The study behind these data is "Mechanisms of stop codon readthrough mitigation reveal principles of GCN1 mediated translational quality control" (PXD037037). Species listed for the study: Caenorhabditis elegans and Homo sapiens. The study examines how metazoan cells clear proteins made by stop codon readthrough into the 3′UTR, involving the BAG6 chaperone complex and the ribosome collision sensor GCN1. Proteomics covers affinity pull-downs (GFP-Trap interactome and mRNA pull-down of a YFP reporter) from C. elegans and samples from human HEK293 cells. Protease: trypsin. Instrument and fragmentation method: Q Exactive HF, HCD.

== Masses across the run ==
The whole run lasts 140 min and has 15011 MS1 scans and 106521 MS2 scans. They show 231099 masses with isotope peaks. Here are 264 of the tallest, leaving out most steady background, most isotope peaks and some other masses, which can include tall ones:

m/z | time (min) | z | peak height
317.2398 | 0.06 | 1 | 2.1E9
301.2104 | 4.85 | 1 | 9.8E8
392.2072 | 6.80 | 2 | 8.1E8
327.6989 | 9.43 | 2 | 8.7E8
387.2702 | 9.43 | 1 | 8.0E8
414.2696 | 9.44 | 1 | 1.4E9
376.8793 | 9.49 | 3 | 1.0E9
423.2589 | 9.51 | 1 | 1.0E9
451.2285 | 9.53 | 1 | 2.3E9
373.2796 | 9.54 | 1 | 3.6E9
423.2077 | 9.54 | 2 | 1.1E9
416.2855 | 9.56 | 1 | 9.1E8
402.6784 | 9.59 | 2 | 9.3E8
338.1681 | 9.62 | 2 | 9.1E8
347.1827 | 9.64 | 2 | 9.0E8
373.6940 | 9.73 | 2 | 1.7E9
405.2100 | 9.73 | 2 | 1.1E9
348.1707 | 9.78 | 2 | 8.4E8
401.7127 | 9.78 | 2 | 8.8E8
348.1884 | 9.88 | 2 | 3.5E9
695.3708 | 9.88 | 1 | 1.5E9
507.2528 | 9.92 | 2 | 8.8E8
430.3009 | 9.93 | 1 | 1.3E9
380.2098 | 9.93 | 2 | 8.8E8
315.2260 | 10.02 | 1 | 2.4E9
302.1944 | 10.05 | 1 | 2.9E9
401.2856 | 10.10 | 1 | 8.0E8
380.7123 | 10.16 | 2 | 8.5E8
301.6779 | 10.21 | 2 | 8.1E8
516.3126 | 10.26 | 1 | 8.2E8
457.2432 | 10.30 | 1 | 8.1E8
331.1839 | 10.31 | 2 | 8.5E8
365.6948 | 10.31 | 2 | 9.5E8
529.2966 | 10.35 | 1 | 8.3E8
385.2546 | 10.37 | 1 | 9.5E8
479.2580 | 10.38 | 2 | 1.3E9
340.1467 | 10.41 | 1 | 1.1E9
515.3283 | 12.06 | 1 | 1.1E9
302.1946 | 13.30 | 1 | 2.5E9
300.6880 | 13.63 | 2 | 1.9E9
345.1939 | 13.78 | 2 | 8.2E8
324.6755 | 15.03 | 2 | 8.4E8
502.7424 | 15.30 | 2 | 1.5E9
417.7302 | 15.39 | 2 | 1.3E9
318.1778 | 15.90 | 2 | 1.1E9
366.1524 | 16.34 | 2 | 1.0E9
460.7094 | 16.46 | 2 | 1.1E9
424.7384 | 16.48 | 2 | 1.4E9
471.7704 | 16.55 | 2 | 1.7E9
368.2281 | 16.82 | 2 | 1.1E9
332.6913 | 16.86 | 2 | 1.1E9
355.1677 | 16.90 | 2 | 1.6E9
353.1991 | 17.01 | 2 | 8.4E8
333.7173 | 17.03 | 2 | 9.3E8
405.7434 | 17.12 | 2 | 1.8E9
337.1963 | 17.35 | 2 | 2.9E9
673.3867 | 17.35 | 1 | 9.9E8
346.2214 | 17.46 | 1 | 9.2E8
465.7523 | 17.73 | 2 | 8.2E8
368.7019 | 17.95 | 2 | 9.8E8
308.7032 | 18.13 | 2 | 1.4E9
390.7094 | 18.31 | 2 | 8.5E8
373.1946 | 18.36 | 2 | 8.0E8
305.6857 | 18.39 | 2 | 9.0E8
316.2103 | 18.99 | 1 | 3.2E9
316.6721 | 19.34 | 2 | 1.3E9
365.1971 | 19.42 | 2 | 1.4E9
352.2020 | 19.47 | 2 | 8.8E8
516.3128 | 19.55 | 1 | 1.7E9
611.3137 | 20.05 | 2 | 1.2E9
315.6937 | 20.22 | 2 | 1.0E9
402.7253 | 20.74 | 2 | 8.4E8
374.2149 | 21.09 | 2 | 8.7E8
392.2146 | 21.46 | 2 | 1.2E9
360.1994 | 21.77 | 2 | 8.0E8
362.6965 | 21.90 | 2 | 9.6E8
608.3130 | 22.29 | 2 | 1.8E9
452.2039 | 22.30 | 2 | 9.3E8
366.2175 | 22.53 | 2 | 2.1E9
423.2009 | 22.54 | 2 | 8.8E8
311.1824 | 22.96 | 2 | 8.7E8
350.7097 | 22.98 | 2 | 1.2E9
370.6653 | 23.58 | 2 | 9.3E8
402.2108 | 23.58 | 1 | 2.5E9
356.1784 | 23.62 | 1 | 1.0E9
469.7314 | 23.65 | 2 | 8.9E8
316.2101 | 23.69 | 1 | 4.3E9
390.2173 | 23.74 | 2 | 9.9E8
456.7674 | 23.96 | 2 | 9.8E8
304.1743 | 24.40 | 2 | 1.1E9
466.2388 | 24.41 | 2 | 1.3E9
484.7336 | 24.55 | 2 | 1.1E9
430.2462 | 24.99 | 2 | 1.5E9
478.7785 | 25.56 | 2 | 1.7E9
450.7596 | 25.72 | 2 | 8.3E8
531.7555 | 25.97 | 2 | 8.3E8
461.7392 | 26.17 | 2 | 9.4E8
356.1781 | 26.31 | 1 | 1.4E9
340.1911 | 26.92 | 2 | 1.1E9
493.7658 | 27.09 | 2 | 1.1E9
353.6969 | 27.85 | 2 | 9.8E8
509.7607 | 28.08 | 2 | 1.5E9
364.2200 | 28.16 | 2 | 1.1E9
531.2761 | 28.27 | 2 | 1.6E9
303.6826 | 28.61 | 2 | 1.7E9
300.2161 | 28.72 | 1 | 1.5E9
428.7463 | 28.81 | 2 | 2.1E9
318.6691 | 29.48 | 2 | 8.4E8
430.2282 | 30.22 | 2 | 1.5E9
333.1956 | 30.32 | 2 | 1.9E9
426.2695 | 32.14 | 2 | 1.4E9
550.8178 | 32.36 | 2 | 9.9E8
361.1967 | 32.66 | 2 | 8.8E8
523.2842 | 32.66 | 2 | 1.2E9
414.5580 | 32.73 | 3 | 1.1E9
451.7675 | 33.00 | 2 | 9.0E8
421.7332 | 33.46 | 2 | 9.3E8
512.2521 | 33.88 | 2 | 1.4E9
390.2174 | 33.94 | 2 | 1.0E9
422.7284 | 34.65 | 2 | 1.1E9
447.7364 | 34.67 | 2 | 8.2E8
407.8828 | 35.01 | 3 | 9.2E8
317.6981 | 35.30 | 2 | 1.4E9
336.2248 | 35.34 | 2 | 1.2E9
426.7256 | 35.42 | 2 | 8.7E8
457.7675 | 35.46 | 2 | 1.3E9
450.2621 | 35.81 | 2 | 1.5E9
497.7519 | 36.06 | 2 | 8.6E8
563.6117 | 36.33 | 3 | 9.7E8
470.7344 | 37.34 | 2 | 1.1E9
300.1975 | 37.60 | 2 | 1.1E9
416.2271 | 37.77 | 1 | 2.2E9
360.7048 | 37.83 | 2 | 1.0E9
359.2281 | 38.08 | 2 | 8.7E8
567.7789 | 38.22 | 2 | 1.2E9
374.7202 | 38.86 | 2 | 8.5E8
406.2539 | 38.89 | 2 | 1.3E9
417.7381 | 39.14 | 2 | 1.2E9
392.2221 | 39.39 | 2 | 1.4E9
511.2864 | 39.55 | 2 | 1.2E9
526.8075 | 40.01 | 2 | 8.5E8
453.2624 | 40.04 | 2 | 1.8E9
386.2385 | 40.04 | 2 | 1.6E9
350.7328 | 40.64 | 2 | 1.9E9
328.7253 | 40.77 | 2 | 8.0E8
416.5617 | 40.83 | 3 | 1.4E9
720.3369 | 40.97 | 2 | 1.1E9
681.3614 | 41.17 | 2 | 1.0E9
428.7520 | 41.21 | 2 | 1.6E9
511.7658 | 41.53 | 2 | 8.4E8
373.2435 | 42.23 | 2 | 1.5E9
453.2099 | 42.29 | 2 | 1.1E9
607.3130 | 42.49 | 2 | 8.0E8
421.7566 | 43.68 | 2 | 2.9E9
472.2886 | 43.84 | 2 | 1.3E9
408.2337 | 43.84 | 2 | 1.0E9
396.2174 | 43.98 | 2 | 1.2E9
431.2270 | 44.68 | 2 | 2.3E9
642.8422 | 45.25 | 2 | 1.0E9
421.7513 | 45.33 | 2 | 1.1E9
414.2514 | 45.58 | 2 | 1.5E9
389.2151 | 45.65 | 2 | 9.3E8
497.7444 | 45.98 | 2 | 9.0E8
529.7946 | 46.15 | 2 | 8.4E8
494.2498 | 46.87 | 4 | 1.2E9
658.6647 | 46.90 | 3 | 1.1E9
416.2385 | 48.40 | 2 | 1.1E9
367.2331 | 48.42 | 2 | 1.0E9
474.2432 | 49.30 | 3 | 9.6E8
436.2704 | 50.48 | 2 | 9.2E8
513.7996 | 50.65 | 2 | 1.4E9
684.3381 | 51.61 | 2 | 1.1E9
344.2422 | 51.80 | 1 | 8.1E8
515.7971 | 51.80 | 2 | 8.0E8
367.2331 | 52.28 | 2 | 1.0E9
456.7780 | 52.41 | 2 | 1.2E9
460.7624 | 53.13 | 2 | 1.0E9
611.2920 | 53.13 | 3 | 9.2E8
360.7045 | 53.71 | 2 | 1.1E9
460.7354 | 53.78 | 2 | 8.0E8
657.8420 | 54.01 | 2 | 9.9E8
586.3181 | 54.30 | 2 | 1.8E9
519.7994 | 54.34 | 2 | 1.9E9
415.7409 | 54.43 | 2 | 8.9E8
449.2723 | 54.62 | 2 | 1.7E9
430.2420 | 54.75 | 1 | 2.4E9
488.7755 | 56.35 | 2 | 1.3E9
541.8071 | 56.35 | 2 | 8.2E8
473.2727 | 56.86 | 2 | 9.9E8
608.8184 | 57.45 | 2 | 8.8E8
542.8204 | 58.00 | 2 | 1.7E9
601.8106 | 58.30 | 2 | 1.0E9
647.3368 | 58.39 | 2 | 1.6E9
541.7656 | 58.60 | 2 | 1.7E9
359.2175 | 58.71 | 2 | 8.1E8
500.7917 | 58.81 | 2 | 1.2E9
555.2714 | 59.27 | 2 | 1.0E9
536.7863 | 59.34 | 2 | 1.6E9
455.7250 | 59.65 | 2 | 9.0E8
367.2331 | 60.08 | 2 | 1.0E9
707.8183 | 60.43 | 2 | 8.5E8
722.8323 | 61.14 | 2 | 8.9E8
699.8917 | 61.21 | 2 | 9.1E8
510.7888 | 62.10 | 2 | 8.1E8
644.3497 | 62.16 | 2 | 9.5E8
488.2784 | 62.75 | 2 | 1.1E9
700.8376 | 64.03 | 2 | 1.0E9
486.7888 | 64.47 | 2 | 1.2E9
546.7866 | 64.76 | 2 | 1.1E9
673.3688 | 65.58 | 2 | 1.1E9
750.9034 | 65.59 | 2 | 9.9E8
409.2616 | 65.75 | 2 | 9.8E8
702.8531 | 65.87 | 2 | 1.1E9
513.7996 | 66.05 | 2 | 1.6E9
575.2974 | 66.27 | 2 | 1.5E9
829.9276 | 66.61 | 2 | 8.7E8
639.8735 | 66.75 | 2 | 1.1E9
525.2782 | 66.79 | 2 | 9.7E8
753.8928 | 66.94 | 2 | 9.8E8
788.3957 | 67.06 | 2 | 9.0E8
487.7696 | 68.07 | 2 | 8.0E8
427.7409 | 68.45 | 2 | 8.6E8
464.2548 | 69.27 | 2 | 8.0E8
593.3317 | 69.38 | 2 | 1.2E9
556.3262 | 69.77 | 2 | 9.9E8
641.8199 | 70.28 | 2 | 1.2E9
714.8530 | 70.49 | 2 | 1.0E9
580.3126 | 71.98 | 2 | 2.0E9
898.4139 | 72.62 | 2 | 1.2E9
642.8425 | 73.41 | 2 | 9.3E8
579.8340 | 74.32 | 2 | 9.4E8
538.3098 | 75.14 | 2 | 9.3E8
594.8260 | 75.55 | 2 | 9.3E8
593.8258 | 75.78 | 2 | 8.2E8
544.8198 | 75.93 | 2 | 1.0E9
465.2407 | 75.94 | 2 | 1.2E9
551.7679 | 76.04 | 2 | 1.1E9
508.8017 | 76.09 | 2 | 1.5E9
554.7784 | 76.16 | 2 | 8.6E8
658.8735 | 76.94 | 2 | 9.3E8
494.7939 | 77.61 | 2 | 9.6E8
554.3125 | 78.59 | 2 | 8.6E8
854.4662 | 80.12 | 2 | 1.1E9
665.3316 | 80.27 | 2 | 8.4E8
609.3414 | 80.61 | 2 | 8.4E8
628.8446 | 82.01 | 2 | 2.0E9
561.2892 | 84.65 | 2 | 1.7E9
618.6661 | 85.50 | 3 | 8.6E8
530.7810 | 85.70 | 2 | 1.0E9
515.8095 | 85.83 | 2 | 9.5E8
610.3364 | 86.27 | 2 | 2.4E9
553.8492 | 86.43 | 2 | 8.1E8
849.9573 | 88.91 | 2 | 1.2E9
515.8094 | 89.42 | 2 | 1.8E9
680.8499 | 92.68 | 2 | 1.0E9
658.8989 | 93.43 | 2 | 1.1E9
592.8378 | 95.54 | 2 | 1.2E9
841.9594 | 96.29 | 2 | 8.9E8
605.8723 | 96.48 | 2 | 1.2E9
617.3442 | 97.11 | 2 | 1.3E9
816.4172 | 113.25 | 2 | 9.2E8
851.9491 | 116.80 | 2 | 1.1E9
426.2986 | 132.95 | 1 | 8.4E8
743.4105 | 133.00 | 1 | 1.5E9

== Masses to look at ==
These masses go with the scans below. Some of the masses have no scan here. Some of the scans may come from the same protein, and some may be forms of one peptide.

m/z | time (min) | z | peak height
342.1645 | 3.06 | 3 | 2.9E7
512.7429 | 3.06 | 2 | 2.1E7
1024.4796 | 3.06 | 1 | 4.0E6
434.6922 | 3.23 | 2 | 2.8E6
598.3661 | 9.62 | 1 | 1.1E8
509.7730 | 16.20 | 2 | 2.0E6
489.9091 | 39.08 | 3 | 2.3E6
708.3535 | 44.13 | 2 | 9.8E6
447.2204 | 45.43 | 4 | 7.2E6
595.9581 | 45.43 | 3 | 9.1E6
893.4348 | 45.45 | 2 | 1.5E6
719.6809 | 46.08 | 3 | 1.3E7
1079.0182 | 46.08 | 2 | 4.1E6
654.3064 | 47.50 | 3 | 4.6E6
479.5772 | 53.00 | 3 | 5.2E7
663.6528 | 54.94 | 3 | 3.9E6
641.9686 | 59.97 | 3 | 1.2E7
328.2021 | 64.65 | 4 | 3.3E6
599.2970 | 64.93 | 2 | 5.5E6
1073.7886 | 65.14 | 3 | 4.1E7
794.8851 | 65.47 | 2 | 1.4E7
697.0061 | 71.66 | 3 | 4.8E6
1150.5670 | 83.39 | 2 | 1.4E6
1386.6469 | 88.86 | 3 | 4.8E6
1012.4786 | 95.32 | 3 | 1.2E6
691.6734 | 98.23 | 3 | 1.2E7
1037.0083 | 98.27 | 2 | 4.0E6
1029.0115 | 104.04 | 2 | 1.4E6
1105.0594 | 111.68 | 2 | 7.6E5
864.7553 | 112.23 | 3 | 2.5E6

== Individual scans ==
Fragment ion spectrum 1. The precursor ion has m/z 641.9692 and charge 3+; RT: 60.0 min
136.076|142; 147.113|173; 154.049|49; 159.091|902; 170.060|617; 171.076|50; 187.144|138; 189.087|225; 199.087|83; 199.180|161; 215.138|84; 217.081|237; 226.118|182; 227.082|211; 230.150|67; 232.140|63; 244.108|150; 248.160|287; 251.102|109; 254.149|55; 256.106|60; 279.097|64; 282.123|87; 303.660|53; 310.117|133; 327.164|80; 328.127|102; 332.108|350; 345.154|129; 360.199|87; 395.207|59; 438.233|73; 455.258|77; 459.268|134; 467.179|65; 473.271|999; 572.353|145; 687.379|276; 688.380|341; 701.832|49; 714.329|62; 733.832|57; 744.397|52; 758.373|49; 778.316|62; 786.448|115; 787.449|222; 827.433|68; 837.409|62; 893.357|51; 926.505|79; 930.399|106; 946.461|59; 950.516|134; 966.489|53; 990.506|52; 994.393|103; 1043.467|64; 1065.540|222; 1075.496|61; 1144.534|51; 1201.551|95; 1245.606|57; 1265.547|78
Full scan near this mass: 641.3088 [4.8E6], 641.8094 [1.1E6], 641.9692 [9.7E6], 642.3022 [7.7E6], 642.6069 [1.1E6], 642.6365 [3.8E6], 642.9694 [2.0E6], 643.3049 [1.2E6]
Plausible peptides: not identified

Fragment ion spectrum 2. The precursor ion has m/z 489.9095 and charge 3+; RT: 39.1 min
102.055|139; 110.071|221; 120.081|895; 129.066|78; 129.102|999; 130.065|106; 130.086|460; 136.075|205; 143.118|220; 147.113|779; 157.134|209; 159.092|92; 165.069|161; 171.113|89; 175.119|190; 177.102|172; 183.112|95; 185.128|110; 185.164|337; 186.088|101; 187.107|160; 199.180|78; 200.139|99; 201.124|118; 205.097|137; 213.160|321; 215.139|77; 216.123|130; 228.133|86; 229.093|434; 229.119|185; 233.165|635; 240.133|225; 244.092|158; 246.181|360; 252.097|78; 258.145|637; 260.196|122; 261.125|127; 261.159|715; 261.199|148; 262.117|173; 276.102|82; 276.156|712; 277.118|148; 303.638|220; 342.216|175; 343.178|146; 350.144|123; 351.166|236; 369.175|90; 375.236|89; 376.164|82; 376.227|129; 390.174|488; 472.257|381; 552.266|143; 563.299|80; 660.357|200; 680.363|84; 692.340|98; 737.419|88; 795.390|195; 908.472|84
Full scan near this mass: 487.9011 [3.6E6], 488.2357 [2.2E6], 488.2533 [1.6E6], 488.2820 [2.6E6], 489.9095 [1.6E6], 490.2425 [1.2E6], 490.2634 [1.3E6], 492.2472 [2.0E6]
Plausible peptides:
- M(+15.99)QVANIDKFEEK (secure, 99%)
Protein: Mitochondrial inner membrane m-AAA protease component paraplegin (SPG7, Q9UQ90, Homo sapiens)
Peaks accounted for: 147.113: y1; 276.156: y2; 552.266: y4; 680.363: y5; 795.390: y6; 908.472: y7; 276.102: b2; 129.102: y1-H2O; 130.086: y1-NH3; 258.145: y2-H2O; 102.055: immonium E; 120.081: immonium F

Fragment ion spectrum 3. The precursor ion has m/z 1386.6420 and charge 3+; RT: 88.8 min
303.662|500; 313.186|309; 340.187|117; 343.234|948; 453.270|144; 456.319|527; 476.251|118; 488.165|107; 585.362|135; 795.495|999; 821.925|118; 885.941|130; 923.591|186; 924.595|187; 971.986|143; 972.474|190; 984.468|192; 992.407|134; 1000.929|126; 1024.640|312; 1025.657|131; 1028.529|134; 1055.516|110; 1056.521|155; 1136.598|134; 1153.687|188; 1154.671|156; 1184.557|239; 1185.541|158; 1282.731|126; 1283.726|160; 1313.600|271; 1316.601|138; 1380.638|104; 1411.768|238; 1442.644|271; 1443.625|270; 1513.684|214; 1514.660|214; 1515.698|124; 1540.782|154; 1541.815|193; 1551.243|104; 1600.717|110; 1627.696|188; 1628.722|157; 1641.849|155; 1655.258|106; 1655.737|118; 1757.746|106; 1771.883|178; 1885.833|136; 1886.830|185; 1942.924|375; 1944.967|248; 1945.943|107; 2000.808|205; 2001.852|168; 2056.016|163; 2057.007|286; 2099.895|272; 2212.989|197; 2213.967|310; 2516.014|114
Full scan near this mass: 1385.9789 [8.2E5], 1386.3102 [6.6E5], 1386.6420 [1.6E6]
Plausible peptides:
- LQAYLEEHAEEEAN(+0.98)EEDVLGDETEEEETKPIELPVK at M+2 (probable, 85%)
Protein: SAP domain-containing ribonucleoprotein (SARNP, P82979, Homo sapiens)
Peaks accounted for: 343.234: y3; 456.319: y4; 585.362: y5; 795.495: y7; 923.591: y8; 1024.640: y9; 1153.687: y10; 1282.731: y11; 1411.768: y12; 1540.782: y13; 1641.849: y14; 885.941: y15 2+; 1942.924: y17; 971.986: y17 2+; 2056.016: y18; 1028.529: y18 2+; 1655.258: y29 2+; 313.186: b3; 476.251: b4; 984.468: b8; 1055.516: b9; 1184.557: b10; 1313.600: b11; 1442.644: b12; 1513.684: b13; 1628.722: b14; 1757.746: b15; 2001.852: b17; 2213.967: b19; 992.407: b17-H2O 2+; 1600.717: a14; 340.187: int. PIE; 453.270: int. PIEL; 924.595: y8 13C; 1056.521: b9 13C; 1283.726: y11 13C; 2057.007: y18 13C

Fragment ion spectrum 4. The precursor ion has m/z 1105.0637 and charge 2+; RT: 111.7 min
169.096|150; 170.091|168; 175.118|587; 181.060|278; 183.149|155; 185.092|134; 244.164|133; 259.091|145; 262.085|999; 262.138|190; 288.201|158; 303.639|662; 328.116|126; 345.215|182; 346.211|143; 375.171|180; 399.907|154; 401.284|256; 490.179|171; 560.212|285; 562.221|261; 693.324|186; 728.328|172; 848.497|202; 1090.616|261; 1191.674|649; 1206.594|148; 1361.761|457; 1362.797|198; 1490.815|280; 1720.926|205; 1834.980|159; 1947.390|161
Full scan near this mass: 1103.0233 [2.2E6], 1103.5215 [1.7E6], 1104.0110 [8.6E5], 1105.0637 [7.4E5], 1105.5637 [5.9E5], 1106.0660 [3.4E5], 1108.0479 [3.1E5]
Plausible peptides:
- NM(+15.99)INTEEGITLENSFVLLR (secure, 99%)
Protein: Alpha-mannosidase 2 (MAN2A1, Q16706, Homo sapiens)
Peaks accounted for: 175.118: y1; 288.201: y2; 401.284: y3; 848.497: y7; 1090.616: y9; 1191.674: y10; 1361.761: y12; 1490.815: y13; 1720.926: y15; 1834.980: y16; 262.085: b2; 375.171: b3; 259.091: int. EE

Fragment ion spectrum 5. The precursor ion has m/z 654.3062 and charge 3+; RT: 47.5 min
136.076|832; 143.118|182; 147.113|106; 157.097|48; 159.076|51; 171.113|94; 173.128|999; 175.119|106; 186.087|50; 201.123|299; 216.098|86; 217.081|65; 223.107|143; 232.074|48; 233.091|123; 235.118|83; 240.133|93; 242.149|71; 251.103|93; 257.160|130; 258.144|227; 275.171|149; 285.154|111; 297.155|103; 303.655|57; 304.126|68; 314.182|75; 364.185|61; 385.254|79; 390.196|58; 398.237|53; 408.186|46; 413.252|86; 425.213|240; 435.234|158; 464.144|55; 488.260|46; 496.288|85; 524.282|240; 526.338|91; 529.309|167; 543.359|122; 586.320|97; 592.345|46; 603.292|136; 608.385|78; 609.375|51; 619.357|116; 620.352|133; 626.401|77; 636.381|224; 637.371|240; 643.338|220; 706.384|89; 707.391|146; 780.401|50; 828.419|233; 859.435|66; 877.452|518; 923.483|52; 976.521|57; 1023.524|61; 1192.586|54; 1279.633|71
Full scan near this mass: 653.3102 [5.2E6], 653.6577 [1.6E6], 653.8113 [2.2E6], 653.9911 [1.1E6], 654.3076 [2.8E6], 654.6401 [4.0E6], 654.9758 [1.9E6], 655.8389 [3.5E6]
Plausible peptides:
- SLYSAC(+57.02)SSEVPHGPVDQK (secure, 99%)
Protein: BAG family molecular chaperone regulator 2 (BAG2, O95816, Homo sapiens)
Peaks accounted for: 147.113: y1; 275.171: y2; 390.196: y3; 586.320: y5; 643.338: y6; 780.401: y7; 877.452: y8; 976.521: y9; 1192.586: y11; 1279.633: y12; 201.123: b2; 364.185: b3; 257.160: y2-H2O; 258.144: y2-NH3; 285.154: y5-NH3 2+; 859.435: y8-H2O; 173.128: a2; 159.076: int. SA; 217.081: int. SE; 223.107: int. YS-CO; 232.074: int. AC(+57.02); 233.091: int. YS-H2O; 235.118: int. PH; 251.103: int. YS; 464.144: int. C(+57.02)SSE; 488.260: int. PHGPV; 603.292: int. PHGPVD; 136.076: immonium Y

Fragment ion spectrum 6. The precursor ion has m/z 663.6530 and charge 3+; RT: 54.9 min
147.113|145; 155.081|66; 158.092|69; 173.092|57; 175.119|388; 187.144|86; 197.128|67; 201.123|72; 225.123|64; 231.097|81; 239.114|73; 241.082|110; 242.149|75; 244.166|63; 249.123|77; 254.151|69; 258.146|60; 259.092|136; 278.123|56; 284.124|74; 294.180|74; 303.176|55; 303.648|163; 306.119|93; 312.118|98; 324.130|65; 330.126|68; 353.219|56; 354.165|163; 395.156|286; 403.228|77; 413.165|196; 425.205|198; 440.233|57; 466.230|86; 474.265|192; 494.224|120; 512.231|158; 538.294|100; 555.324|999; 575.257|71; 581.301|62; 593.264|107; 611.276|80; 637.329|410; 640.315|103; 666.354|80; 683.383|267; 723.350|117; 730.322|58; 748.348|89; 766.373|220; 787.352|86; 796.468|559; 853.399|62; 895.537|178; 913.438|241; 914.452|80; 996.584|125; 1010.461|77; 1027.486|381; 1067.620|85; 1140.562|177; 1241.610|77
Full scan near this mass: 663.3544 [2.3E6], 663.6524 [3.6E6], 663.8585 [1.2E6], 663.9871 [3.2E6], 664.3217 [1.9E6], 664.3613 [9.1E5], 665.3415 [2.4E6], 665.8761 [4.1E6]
Plausible peptides:
- EGHTSVHTLNFEYAVER (secure, 99%)
Protein: Mitochondrial inner membrane m-AAA protease component paraplegin (SPG7, Q9UQ90, Homo sapiens)
Peaks accounted for: 175.119: y1; 403.228: y3; 474.265: y4; 637.329: y5; 766.373: y6; 913.438: y7; 1027.486: y8; 1140.562: y9; 1241.610: y10; 324.130: b3; 611.276: b6; 158.092: y1-NH3; 1010.461: y8-NH3; 306.119: b3-H2O; 593.264: b6-H2O; 730.322: b7-H2O
Another precursor seems to contribute: EEATVLQPPVSR [z=2] - 259.092: b2; 330.126: b3; 555.324: y5; 683.383: y6; 796.468: y7; 895.537: y8; 996.584: y9; 1067.620: y10

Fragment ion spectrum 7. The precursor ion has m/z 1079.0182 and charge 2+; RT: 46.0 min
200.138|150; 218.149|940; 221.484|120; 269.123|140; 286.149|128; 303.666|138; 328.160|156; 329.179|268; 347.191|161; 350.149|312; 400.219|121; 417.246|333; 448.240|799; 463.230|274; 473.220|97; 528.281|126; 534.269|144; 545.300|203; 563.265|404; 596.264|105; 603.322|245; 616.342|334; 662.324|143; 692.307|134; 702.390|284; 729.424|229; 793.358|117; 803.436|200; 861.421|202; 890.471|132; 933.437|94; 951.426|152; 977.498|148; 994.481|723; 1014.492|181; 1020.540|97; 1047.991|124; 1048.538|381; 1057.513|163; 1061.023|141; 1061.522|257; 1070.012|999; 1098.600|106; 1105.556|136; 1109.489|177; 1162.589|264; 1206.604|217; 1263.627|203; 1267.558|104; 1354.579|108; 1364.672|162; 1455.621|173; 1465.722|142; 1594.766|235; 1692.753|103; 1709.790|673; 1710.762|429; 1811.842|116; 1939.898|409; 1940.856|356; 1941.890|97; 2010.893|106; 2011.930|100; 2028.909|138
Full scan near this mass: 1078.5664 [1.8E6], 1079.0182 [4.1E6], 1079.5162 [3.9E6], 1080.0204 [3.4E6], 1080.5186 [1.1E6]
Plausible peptides:
- ERFGIVTSSAGTGTTEDTEAK (secure, 99%)
Protein: SAP domain-containing ribonucleoprotein (SARNP, P82979, Homo sapiens)
Peaks accounted for: 218.149: y2; 347.191: y3; 448.240: y4; 563.265: y5; 692.307: y6; 793.358: y7; 951.426: y9; 1109.489: y11; 1267.558: y13; 1354.579: y14; 1014.492: y20 2+; 286.149: b2; 603.322: b5; 702.390: b6; 803.436: b7; 890.471: b8; 977.498: b9; 1048.538: b10; 1105.556: b11; 1206.604: b12; 1263.627: b13; 1364.672: b14; 1465.722: b15; 1594.766: b16; 1709.790: b17; 200.138: y2-H2O; 329.179: y3-H2O; 269.123: b2-NH3; 1692.753: b17-NH3; 1020.540: a10; 1070.012: p-H2O 2+; 417.246: int. FGIV

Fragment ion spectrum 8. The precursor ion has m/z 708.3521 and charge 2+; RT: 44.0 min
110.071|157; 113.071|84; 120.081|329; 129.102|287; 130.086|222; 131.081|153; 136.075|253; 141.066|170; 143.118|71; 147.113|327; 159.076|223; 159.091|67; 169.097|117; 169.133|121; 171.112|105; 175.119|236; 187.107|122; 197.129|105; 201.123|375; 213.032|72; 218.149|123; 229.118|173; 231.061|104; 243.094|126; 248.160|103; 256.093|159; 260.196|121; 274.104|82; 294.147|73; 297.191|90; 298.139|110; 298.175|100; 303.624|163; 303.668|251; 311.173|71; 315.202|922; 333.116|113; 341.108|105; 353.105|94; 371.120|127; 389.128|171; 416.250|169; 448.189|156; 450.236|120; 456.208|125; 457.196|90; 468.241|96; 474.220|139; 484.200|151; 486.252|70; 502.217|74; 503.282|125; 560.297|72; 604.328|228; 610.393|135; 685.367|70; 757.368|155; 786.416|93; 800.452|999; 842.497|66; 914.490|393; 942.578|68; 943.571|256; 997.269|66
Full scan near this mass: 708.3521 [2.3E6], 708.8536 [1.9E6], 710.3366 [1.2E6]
Plausible peptides:
- GTDDLNPVTSTPAK (secure, 99%)
Protein: Zinc transporter 6 (SLC30A6, Q6NXT4, Homo sapiens)
Peaks accounted for: 147.113: y1; 218.149: y2; 315.202: y3; 416.250: y4; 503.282: y5; 604.328: y6; 800.452: y8; 914.490: y9; 159.076: b2; 274.104: b3; 389.128: b4; 502.217: b5; 129.102: y1-H2O; 130.086: y1-NH3; 201.123: y2-NH3; 297.191: y3-H2O; 298.175: y3-NH3; 486.252: y5-NH3; 141.066: b2-H2O; 256.093: b3-H2O; 371.120: b4-H2O; 484.200: b5-H2O; 131.081: a2; 474.220: a5; 169.097: int. PA; 169.133: int. PV-CO; 197.129: int. PV; 229.118: int. DL; 231.061: int. DD; 311.173: int. NPV

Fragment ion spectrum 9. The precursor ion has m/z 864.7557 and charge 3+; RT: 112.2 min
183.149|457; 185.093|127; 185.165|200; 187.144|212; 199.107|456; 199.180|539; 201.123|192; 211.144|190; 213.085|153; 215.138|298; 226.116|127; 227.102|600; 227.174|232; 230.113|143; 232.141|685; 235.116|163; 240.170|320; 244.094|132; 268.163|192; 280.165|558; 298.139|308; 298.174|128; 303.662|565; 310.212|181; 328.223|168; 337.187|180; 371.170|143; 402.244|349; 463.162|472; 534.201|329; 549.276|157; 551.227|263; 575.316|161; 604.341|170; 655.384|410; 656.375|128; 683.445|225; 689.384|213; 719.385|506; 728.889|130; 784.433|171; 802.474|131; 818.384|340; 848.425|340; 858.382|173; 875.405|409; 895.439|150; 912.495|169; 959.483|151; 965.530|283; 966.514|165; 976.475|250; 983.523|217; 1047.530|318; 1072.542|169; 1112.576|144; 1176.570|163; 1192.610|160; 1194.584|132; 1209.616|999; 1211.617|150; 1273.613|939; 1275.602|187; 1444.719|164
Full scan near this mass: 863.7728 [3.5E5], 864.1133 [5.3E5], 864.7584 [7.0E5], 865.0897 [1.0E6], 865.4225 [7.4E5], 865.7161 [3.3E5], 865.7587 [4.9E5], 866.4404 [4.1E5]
Plausible peptides:
- QFGM(+15.99)APGIGPISFPEAQEGLM(+15.99)GIGR (secure, 99%)
Protein: Mitochondrial inner membrane m-AAA protease component paraplegin (SPG7, Q9UQ90, Homo sapiens)
Peaks accounted for: 232.141: y2; 402.244: y4; 549.276: y5; 719.385: y7; 848.425: y8; 976.475: y9; 1047.530: y10; 1176.570: y11; 1273.613: y12; 551.227: b5; 818.384: b8; 875.405: b9; 655.384: y7-CH4SO; 784.433: y8-CH4SO; 983.523: y10-CH4SO; 1209.616: y12-CH4SO; 463.162: b4-NH3; 534.201: b5-NH3; 858.382: b9-NH3; 226.116: int. APG; 268.163: int. PGI; 280.165: int. PIS-H2O; 298.139: int. PEA; 298.174: int. PIS

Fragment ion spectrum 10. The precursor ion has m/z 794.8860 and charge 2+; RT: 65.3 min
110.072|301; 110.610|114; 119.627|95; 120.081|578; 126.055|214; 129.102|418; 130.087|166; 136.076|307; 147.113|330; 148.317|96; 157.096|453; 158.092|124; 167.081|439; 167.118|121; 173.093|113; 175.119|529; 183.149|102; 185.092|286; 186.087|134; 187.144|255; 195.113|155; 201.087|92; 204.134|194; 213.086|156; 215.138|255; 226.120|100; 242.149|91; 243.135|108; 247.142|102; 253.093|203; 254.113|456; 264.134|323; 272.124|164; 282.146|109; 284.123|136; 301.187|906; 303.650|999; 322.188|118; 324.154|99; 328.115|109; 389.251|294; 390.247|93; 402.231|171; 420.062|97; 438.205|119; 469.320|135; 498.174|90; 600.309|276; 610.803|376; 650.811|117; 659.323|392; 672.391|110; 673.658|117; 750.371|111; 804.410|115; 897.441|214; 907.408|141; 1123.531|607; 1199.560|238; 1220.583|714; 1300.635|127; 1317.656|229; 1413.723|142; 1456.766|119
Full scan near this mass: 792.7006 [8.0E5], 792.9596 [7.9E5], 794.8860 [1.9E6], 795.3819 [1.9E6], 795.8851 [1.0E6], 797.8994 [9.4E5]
Plausible peptides:
- PSSPPPEFSFNTPGK (secure, 99%)
Protein: Zinc transporter 6 (SLC30A6, Q6NXT4, Homo sapiens)
Peaks accounted for: 147.113: y1; 204.134: y2; 301.187: y3; 402.231: y4; 750.371: y7; 897.441: y8; 1123.531: y10; 1220.583: y11; 610.803: y11 2+; 1317.656: y12; 659.323: y12 2+; 185.092: b2; 272.124: b3; 129.102: y1-H2O; 130.087: y1-NH3; 1300.635: y12-NH3; 650.811: y12-NH3 2+; 167.081: b2-H2O; 254.113: b3-H2O; 157.096: a2; 167.118: int. PP-CO; 195.113: int. PP; 264.134: int. SPP-H2O; 282.146: int. SPP; 324.154: int. PPE; 120.081: immonium F

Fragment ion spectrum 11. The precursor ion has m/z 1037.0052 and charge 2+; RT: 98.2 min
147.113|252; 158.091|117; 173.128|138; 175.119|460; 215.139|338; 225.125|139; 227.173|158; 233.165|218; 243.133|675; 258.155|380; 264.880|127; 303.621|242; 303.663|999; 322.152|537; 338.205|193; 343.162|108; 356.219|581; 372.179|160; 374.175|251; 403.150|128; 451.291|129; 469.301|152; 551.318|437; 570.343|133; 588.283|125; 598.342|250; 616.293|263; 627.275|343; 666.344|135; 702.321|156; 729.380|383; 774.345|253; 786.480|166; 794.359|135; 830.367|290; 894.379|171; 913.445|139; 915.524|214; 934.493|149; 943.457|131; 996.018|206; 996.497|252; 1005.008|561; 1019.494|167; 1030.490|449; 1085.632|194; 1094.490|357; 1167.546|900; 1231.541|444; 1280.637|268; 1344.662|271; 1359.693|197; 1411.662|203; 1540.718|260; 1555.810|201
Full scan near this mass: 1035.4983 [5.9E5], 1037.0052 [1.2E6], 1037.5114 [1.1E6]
Plausible peptides:
- EILLEMIHSIQNSQDM(+15.99)R (secure, 99%)
Protein: BAG family molecular chaperone regulator 2 (BAG2, O95816, Homo sapiens)
Peaks accounted for: 175.119: y1; 322.152: y2; 894.379: y7; 1094.490: y9; 1231.541: y10; 243.133: b2; 356.219: b3; 469.301: b4; 598.342: b5; 729.380: b6; 158.091: y1-NH3; 258.155: y2-CH4SO; 830.367: y7-CH4SO; 943.457: y8-CH4SO; 1030.490: y9-CH4SO; 1167.546: y10-CH4SO; 1280.637: y11-CH4SO; 1411.662: y12-CH4SO; 1540.718: y13-CH4SO; 794.359: y13-NH3 2+; 225.125: b2-H2O; 338.205: b3-H2O; 451.291: b4-H2O; 215.139: a2; 1005.008: p-CH4SO 2+; 374.175: int. LEM

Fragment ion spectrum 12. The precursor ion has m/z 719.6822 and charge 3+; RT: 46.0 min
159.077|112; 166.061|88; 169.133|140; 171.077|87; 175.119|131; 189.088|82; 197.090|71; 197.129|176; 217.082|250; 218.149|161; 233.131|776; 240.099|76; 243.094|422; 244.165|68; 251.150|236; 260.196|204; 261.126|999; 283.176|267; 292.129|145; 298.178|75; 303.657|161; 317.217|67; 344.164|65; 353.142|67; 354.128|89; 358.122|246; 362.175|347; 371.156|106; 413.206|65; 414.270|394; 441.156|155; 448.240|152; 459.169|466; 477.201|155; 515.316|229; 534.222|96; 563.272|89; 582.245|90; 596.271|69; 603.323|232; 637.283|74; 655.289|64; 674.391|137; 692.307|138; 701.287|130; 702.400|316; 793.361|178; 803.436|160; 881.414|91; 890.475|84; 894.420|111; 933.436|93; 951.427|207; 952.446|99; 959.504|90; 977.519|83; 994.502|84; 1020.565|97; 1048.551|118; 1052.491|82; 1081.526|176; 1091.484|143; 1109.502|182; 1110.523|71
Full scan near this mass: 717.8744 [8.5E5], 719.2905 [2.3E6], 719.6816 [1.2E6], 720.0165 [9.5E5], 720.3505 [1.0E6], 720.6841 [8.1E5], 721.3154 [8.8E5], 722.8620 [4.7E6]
Same neutral mass as scan 7, at another charge and at about the same time. The peaks in common include scan 7's b10, y2, y4, y5, y6, y7, y9 and y11.
Plausible peptides:
- ERFGIVTSSAGTGTTEDTEAK (secure, 99%)
Protein: SAP domain-containing ribonucleoprotein (SARNP, P82979, Homo sapiens)
Peaks accounted for: 218.149: y2; 448.240: y4; 563.272: y5; 692.307: y6; 793.361: y7; 894.420: y8; 951.427: y9; 1052.491: y10; 1109.502: y11; 603.323: b5; 702.400: b6; 803.436: b7; 890.475: b8; 977.519: b9; 1048.551: b10; 1091.484: y11-H2O; 959.504: b9-H2O

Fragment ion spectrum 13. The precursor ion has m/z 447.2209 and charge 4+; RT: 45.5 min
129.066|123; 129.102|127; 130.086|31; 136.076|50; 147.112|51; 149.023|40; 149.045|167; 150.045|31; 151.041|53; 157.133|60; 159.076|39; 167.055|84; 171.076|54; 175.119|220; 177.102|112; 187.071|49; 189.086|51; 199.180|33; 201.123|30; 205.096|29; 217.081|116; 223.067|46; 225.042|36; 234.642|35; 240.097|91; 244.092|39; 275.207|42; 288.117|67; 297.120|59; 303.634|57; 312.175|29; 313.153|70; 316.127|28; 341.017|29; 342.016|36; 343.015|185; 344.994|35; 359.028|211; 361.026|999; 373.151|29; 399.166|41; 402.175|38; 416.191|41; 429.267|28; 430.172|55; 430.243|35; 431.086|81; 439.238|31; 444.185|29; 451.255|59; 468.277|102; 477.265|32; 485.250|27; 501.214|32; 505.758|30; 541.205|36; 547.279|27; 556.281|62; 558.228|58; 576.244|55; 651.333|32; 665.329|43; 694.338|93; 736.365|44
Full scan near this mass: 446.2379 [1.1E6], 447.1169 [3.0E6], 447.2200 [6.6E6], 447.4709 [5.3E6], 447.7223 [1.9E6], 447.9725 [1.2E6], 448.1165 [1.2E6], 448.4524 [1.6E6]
Plausible peptides:
- EQGFGGVTDAIGADHRR (probable, 90%)
Protein: Dihydroorotate dehydrogenase (quinone), mitochondrial (DHODH, Q02127, Homo sapiens)
Peaks accounted for: 175.119: y1; 468.277: y3; 234.642: y3 2+; 505.758: y9 2+; 556.281: y10 2+; 736.365: y14 2+; 576.244: b6; 451.255: y3-NH3; 694.338: y6-NH3; 439.238: y8-H2O 2+; 547.279: y10-H2O 2+; 240.097: b2-H2O; 297.120: b3-H2O; 444.185: b4-H2O; 558.228: b6-H2O; 244.092: int. GAD; 288.117: int. TDA

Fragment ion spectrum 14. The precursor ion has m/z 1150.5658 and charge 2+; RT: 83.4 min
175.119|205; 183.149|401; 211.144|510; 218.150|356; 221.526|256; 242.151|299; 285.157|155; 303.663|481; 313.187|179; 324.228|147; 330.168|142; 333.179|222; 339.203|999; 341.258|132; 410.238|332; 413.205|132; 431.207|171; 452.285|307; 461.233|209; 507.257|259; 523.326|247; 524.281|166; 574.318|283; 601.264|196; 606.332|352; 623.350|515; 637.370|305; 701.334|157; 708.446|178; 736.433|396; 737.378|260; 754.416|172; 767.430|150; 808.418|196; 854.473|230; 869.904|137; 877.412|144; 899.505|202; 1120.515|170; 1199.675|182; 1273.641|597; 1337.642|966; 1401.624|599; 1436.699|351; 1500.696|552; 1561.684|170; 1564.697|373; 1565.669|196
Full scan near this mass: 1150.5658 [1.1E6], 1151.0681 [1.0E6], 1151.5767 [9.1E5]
Plausible peptides:
- LPLQANVYPM(+15.99)TTM(+15.99)AYIQDAK (secure, 99%)
Protein: Alpha-mannosidase 2 (MAN2A1, Q16706, Homo sapiens)
Peaks accounted for: 218.150: y2; 333.179: y3; 461.233: y4; 574.318: y5; 737.378: y6; 808.418: y7; 1401.624: y12; 701.334: y12 2+; 1564.697: y13; 211.144: b2; 324.228: b3; 452.285: b4; 523.326: b5; 637.370: b6; 736.433: b7; 899.505: b8; 1337.642: y12-CH4SO; 1500.696: y13-CH4SO; 183.149: a2; 285.157: int. ANV; 313.187: int. LQA; 339.203: int. PLQ; 410.238: int. PLQA; 524.281: int. PLQAN; 623.350: int. PLQANV

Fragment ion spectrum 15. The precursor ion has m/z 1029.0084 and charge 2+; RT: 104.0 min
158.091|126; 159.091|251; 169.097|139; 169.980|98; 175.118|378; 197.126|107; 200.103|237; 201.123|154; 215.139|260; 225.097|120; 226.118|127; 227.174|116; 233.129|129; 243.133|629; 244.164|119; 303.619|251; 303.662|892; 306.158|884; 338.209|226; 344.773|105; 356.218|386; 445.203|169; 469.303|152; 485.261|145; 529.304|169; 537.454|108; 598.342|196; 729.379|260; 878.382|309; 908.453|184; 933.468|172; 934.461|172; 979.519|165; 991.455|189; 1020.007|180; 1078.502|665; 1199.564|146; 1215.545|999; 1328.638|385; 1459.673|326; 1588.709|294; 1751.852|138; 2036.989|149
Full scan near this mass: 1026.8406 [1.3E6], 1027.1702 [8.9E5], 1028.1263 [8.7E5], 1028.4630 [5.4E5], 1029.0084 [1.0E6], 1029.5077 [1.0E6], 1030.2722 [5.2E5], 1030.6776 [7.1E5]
Relative to scan 11, this peptide measures about 15.99 Da lighter. Shared peaks include scan 11's b2, b3, b4, b5, b6 and y1. Shifted by that mass: that scan's y2 to 306.158, y7 to 878.382, y9 to 1078.502, y10 to 1215.545.
Plausible peptides:
- EILLEMIHSIQNSQDMR (secure, 99%)
Protein: BAG family molecular chaperone regulator 2 (BAG2, O95816, Homo sapiens)
Peaks accounted for: 175.118: y1; 306.158: y2; 878.382: y7; 991.455: y8; 1078.502: y9; 1215.545: y10; 1328.638: y11; 1459.673: y12; 1588.709: y13; 243.133: b2; 356.218: b3; 469.303: b4; 598.342: b5; 729.379: b6; 979.519: b8; 1751.852: b15; 158.091: y1-NH3; 338.209: b3-H2O; 215.139: a2; 1020.007: p-H2O 2+; 201.123: int. SI; 225.097: int. HS; 227.174: int. IL

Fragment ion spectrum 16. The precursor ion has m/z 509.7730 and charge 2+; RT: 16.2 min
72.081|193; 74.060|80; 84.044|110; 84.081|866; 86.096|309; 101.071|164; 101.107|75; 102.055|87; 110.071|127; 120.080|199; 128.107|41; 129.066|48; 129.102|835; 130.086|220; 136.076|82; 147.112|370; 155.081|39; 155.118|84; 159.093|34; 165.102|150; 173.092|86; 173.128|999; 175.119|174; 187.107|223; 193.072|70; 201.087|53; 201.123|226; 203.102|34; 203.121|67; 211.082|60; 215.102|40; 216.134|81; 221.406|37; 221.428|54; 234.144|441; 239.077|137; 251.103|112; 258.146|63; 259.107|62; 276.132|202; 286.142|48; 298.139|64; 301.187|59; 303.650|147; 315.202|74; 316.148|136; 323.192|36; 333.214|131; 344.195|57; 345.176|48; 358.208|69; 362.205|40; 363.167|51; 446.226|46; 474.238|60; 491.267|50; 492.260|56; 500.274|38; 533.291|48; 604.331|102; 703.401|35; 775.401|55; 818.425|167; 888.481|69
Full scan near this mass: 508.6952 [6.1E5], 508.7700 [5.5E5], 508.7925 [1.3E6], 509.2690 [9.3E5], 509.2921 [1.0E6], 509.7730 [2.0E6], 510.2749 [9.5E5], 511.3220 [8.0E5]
Plausible peptides:
- TVDVAAEK(+58.01)K (favoured, 75%)
Protein: SAP domain-containing ribonucleoprotein (SARNP, P82979, Homo sapiens), if the peptide is right
Peaks accounted for: 147.112: y1; 333.214: y2; 533.291: y4; 604.331: y5; 703.401: y6; 818.425: y7; 201.123: b2; 316.148: b3; 129.102: y1-H2O; 130.086: y1-NH3; 315.202: y2-H2O; 258.146: y4-H2O 2+; 298.139: b3-H2O; 74.060: a1; 173.128: a2; 286.142: int. DVA; 72.081: immonium V; 84.044: immonium E-H2O; 84.081: immonium K-NH3; 101.107: immonium K; 102.055: immonium E

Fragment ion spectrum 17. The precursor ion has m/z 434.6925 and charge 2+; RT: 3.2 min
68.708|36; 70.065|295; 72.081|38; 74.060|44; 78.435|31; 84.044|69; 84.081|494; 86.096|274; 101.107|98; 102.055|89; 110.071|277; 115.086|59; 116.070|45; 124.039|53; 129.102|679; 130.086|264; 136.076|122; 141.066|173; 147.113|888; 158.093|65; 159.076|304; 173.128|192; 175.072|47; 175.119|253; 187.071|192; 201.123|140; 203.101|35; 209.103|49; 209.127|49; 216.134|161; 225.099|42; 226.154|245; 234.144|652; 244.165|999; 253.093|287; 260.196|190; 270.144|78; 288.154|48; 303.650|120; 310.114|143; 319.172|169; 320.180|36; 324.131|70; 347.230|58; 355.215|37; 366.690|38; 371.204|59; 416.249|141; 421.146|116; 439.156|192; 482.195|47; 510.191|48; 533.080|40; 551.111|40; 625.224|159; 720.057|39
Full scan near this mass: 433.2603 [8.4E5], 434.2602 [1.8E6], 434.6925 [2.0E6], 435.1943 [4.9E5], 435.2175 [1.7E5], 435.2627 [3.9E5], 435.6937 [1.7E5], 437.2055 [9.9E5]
Plausible peptides:
- GEEGHDPK (uncertain, 50%)
Protein: Heterogeneous nuclear ribonucleoprotein A3 (HNRNPA3, P51991, Homo sapiens), if the peptide is right
Peaks accounted for: 147.113: y1; 244.165: y2; 187.071: b2; 510.191: b5; 625.224: b6; 129.102: y1-H2O; 130.086: y1-NH3; 226.154: y2-H2O; 159.076: a2; 482.195: a5; 310.114: int. GHD; 324.131: int. EGH; 439.156: int. EGHD; 70.065: immonium P; 84.044: immonium E-H2O; 84.081: immonium K-NH3; 101.107: immonium K; 102.055: immonium E; 110.071: immonium H

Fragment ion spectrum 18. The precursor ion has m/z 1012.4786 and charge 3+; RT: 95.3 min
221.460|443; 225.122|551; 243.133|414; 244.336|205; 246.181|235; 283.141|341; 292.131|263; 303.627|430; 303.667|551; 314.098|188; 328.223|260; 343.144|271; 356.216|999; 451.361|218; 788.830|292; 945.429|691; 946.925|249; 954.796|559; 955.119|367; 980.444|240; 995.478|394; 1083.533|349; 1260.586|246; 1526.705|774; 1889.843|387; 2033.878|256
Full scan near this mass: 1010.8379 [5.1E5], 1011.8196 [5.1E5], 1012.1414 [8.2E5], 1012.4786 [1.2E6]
Plausible peptides:
- LELAEHSPVPAGFGFSAAAGEM(+15.99)SDEEIKK at M+2 (uncertain, 50%)
Protein: BRCA1-associated protein (BRAP, Q7Z569, Homo sapiens), if the peptide is right
Peaks accounted for: 995.478: y8; 1889.843: y18; 945.429: y18 2+; 243.133: b2; 356.216: b3; 225.122: b2-H2O; 328.223: a3

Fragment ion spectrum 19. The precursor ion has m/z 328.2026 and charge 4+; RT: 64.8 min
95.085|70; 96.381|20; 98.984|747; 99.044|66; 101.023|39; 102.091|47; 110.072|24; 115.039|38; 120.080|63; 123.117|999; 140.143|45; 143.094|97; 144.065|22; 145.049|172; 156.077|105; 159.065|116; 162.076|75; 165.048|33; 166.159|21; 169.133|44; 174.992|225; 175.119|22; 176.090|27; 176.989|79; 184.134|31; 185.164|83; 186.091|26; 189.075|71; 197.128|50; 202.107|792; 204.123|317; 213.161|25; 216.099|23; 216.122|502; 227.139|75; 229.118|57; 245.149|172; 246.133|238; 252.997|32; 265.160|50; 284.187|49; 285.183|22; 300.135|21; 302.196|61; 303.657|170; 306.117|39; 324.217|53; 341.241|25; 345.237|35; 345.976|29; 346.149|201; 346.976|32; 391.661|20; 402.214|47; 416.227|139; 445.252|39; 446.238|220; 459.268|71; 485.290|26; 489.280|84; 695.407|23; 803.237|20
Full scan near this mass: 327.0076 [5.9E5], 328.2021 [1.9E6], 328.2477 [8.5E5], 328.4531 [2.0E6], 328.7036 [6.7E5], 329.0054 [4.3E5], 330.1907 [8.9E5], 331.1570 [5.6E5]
Plausible peptides: no confident match

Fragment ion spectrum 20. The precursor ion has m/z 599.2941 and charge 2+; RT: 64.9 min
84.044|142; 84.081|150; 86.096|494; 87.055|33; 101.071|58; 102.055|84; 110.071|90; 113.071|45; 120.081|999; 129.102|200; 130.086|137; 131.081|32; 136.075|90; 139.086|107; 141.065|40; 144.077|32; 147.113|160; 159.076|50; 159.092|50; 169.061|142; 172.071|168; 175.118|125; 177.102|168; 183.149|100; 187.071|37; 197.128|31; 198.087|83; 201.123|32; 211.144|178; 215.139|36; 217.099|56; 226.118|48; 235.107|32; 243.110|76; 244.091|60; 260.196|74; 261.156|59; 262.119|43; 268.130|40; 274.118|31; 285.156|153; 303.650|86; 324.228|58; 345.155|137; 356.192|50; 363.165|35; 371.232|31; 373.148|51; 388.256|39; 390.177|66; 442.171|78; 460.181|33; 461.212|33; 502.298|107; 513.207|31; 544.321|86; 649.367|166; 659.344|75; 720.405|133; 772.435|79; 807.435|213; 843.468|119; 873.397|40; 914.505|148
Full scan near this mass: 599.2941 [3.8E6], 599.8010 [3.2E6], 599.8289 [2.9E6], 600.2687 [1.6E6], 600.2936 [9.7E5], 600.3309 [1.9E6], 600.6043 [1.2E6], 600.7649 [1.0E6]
Plausible peptides:
- EGGFSAFNQLK (probable, 90%)
Protein: Mitochondrial inner membrane m-AAA protease component paraplegin (SPG7, Q9UQ90, Homo sapiens)
Peaks accounted for: 147.113: y1; 260.196: y2; 388.256: y3; 502.298: y4; 649.367: y5; 720.405: y6; 807.435: y7; 187.071: b2; 244.091: b3; 129.102: y1-H2O; 130.086: y1-NH3; 371.232: y3-NH3; 169.061: b2-H2O; 373.148: b4-H2O; 460.181: b5-H2O; 102.055: a1; 159.076: a2; 217.099: int. FS-H2O; 235.107: int. FS; 243.110: int. NQ; 262.119: int. FN; 363.165: int. GFSA; 390.177: int. FNQ; 461.212: int. AFNQ; 84.044: immonium E-H2O; 84.081: immonium K-NH3; 86.096: immonium L/I; 87.055: immonium N; 101.071: immonium Q; 120.081: immonium F
Another precursor seems to contribute: NGLAALDANIAR [z=2] - 172.071: b2; 175.118: y1; 285.156: b3; 356.192: b4; 544.321: y5; 659.344: y6; 772.435: y7; 843.468: y8; 914.505: y9

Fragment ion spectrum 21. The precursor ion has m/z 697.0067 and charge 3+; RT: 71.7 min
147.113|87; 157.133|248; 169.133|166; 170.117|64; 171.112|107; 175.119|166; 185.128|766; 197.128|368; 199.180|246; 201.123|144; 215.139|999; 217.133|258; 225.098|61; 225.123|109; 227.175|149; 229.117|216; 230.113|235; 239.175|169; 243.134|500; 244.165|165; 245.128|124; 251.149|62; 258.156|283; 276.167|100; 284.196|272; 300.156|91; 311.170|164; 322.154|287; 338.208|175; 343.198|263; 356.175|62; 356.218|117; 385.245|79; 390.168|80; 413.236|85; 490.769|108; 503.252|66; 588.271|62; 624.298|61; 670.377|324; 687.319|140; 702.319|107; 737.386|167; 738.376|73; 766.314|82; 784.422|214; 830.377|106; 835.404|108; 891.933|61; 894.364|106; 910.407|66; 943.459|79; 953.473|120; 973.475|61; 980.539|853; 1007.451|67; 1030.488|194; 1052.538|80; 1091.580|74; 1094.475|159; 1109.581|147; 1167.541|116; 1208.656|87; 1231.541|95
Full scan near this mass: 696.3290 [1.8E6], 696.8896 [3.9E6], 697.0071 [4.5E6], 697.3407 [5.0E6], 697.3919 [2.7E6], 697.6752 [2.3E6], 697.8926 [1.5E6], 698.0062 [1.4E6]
Relative to scan 11, this peptide measures about 16.00 Da heavier. Shared peaks include scan 11's b2, b3, y1, y2, y7 and y10.
Plausible peptides:
- EILLEM(+15.99)IHSIQNSQDM(+15.99)R (secure, 99%)
Protein: BAG family molecular chaperone regulator 2 (BAG2, O95816, Homo sapiens)
Peaks accounted for: 175.119: y1; 322.154: y2; 766.314: y6; 894.364: y7; 1007.451: y8; 1231.541: y10; 243.134: b2; 356.218: b3; 258.156: y2-CH4SO; 588.271: y5-CH4SO; 702.319: y6-CH4SO; 830.377: y7-CH4SO; 943.459: y8-CH4SO; 1030.488: y9-CH4SO; 1167.541: y10-CH4SO; 225.123: b2-H2O; 338.208: b3-H2O; 215.139: a2; 390.168: int. LEM(+15.99); 503.252: int. LLEM(+15.99)
Another precursor seems to contribute: IAVEPVNPSELPK [z=2] - 147.113: y1; 185.128: b2; 244.165: y2; 284.196: b3; 413.236: b4; 670.377: y6; 784.422: y7; 980.539: y9; 1109.581: y10; 1208.656: y11

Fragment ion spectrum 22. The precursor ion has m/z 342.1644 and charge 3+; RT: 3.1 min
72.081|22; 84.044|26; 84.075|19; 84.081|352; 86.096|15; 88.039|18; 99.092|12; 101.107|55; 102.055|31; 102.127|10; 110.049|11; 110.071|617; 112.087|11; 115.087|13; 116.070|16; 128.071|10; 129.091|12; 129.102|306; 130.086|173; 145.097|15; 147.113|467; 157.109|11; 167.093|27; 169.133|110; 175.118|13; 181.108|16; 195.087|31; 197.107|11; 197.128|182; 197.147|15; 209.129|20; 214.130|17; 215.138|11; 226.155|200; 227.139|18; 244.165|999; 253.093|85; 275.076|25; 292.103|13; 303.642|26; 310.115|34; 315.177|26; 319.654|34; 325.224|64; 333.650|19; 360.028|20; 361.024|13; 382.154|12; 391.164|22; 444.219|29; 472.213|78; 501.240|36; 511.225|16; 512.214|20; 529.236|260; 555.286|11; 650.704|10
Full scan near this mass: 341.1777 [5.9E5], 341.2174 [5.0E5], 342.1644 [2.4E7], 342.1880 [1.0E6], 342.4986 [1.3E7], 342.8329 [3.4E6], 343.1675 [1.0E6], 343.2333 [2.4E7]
Plausible peptides:
- RGEEGHDPK (secure, 99%)
Protein: Heterogeneous nuclear ribonucleoprotein A3 (HNRNPA3, P51991, Homo sapiens)
Peaks accounted for: 147.113: y1; 244.165: y2; 214.130: b2; 472.213: b4; 529.236: b5; 333.650: b6 2+; 391.164: b7 2+; 129.102: y1-H2O; 130.086: y1-NH3; 226.155: y2-H2O; 227.139: y2-NH3; 511.225: b5-H2O; 512.214: b5-NH3; 382.154: b7-H2O 2+; 315.177: a3; 444.219: a4; 501.240: a5; 167.093: int. GH-CO; 195.087: int. GH; 253.093: int. HD; 310.115: int. GHD; 84.044: immonium E-H2O; 84.081: immonium K-NH3; 88.039: immonium D; 101.107: immonium K; 102.055: immonium E; 110.071: immonium H; 112.087: immonium R-NH3

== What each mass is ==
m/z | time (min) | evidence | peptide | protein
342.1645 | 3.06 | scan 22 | RGEEGHDPK | HNRNPA3
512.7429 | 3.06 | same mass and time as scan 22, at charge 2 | RGEEGHDPK | HNRNPA3
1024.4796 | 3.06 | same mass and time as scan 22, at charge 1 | RGEEGHDPK | HNRNPA3
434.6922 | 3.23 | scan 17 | GEEGHDPK (uncertain) | HNRNPA3, if the peptide is right
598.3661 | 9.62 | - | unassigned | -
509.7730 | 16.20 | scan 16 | TVDVAAEK(+58.01)K (uncertain) | SARNP, if the peptide is right
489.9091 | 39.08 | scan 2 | M(+15.99)QVANIDKFEEK | SPG7
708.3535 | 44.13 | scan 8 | GTDDLNPVTSTPAK | SLC30A6
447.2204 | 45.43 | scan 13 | EQGFGGVTDAIGADHRR | DHODH
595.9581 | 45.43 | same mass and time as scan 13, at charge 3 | EQGFGGVTDAIGADHRR | DHODH
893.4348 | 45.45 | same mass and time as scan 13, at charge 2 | EQGFGGVTDAIGADHRR | DHODH
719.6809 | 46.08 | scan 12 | ERFGIVTSSAGTGTTEDTEAK | SARNP
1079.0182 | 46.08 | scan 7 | ERFGIVTSSAGTGTTEDTEAK | SARNP
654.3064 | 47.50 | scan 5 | SLYSAC(+57.02)SSEVPHGPVDQK | BAG2
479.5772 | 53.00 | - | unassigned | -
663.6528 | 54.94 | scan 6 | EGHTSVHTLNFEYAVER | SPG7
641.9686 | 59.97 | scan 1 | unassigned | -
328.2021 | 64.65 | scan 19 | unassigned | -
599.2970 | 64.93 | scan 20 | EGGFSAFNQLK | SPG7
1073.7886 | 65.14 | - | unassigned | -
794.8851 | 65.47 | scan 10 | PSSPPPEFSFNTPGK | SLC30A6
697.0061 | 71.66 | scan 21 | EILLEM(+15.99)IHSIQNSQDM(+15.99)R | BAG2
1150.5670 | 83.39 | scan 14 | LPLQANVYPM(+15.99)TTM(+15.99)AYIQDAK | MAN2A1
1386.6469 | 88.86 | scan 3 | LQAYLEEHAEEEAN(+0.98)EEDVLGDETEEEETKPIELPVK at M+2 | SARNP
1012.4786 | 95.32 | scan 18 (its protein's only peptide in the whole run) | LELAEHSPVPAGFGFSAAAGEM(+15.99)SDEEIKK at M+2 (uncertain) | BRAP, if the peptide is right (rests on one peptide)
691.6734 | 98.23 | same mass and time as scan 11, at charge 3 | EILLEMIHSIQNSQDM(+15.99)R | BAG2
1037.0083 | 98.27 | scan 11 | EILLEMIHSIQNSQDM(+15.99)R | BAG2
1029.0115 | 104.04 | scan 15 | EILLEMIHSIQNSQDMR | BAG2
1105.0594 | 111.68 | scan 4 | NM(+15.99)INTEEGITLENSFVLLR | MAN2A1
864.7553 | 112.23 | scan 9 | QFGM(+15.99)APGIGPISFPEAQEGLM(+15.99)GIGR | SPG7

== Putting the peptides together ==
- Scans 2, 6, 9 and 20: 4 peptides of Mitochondrial inner membrane m-AAA protease component paraplegin (SPG7, Q9UQ90, Homo sapiens). These scans cover residues 214-225, 281-291, 535-551 and 664-688 of its 795 residues.
- Scans 3, 7 and 12: 2 peptides of SAP domain-containing ribonucleoprotein (SARNP, P82979, Homo sapiens). These scans cover residues 38-73 and 179-199 of its 210 residues. Scan 16 may belong here too.
- Scans 4 and 14: 2 peptides of Alpha-mannosidase 2 (MAN2A1, Q16706, Homo sapiens). These scans cover residues 750-768 and 910-929 of its 1144 residues.
- Scans 5, 11, 15 and 21: 2 peptides of BAG family molecular chaperone regulator 2 (BAG2, O95816, Homo sapiens). These scans cover residues 54-70 and 137-154 of its 211 residues.
- Scans 8 and 10: 2 peptides of Zinc transporter 6 (SLC30A6, Q6NXT4, Homo sapiens). These scans cover residues 366-394 of its 461 residues.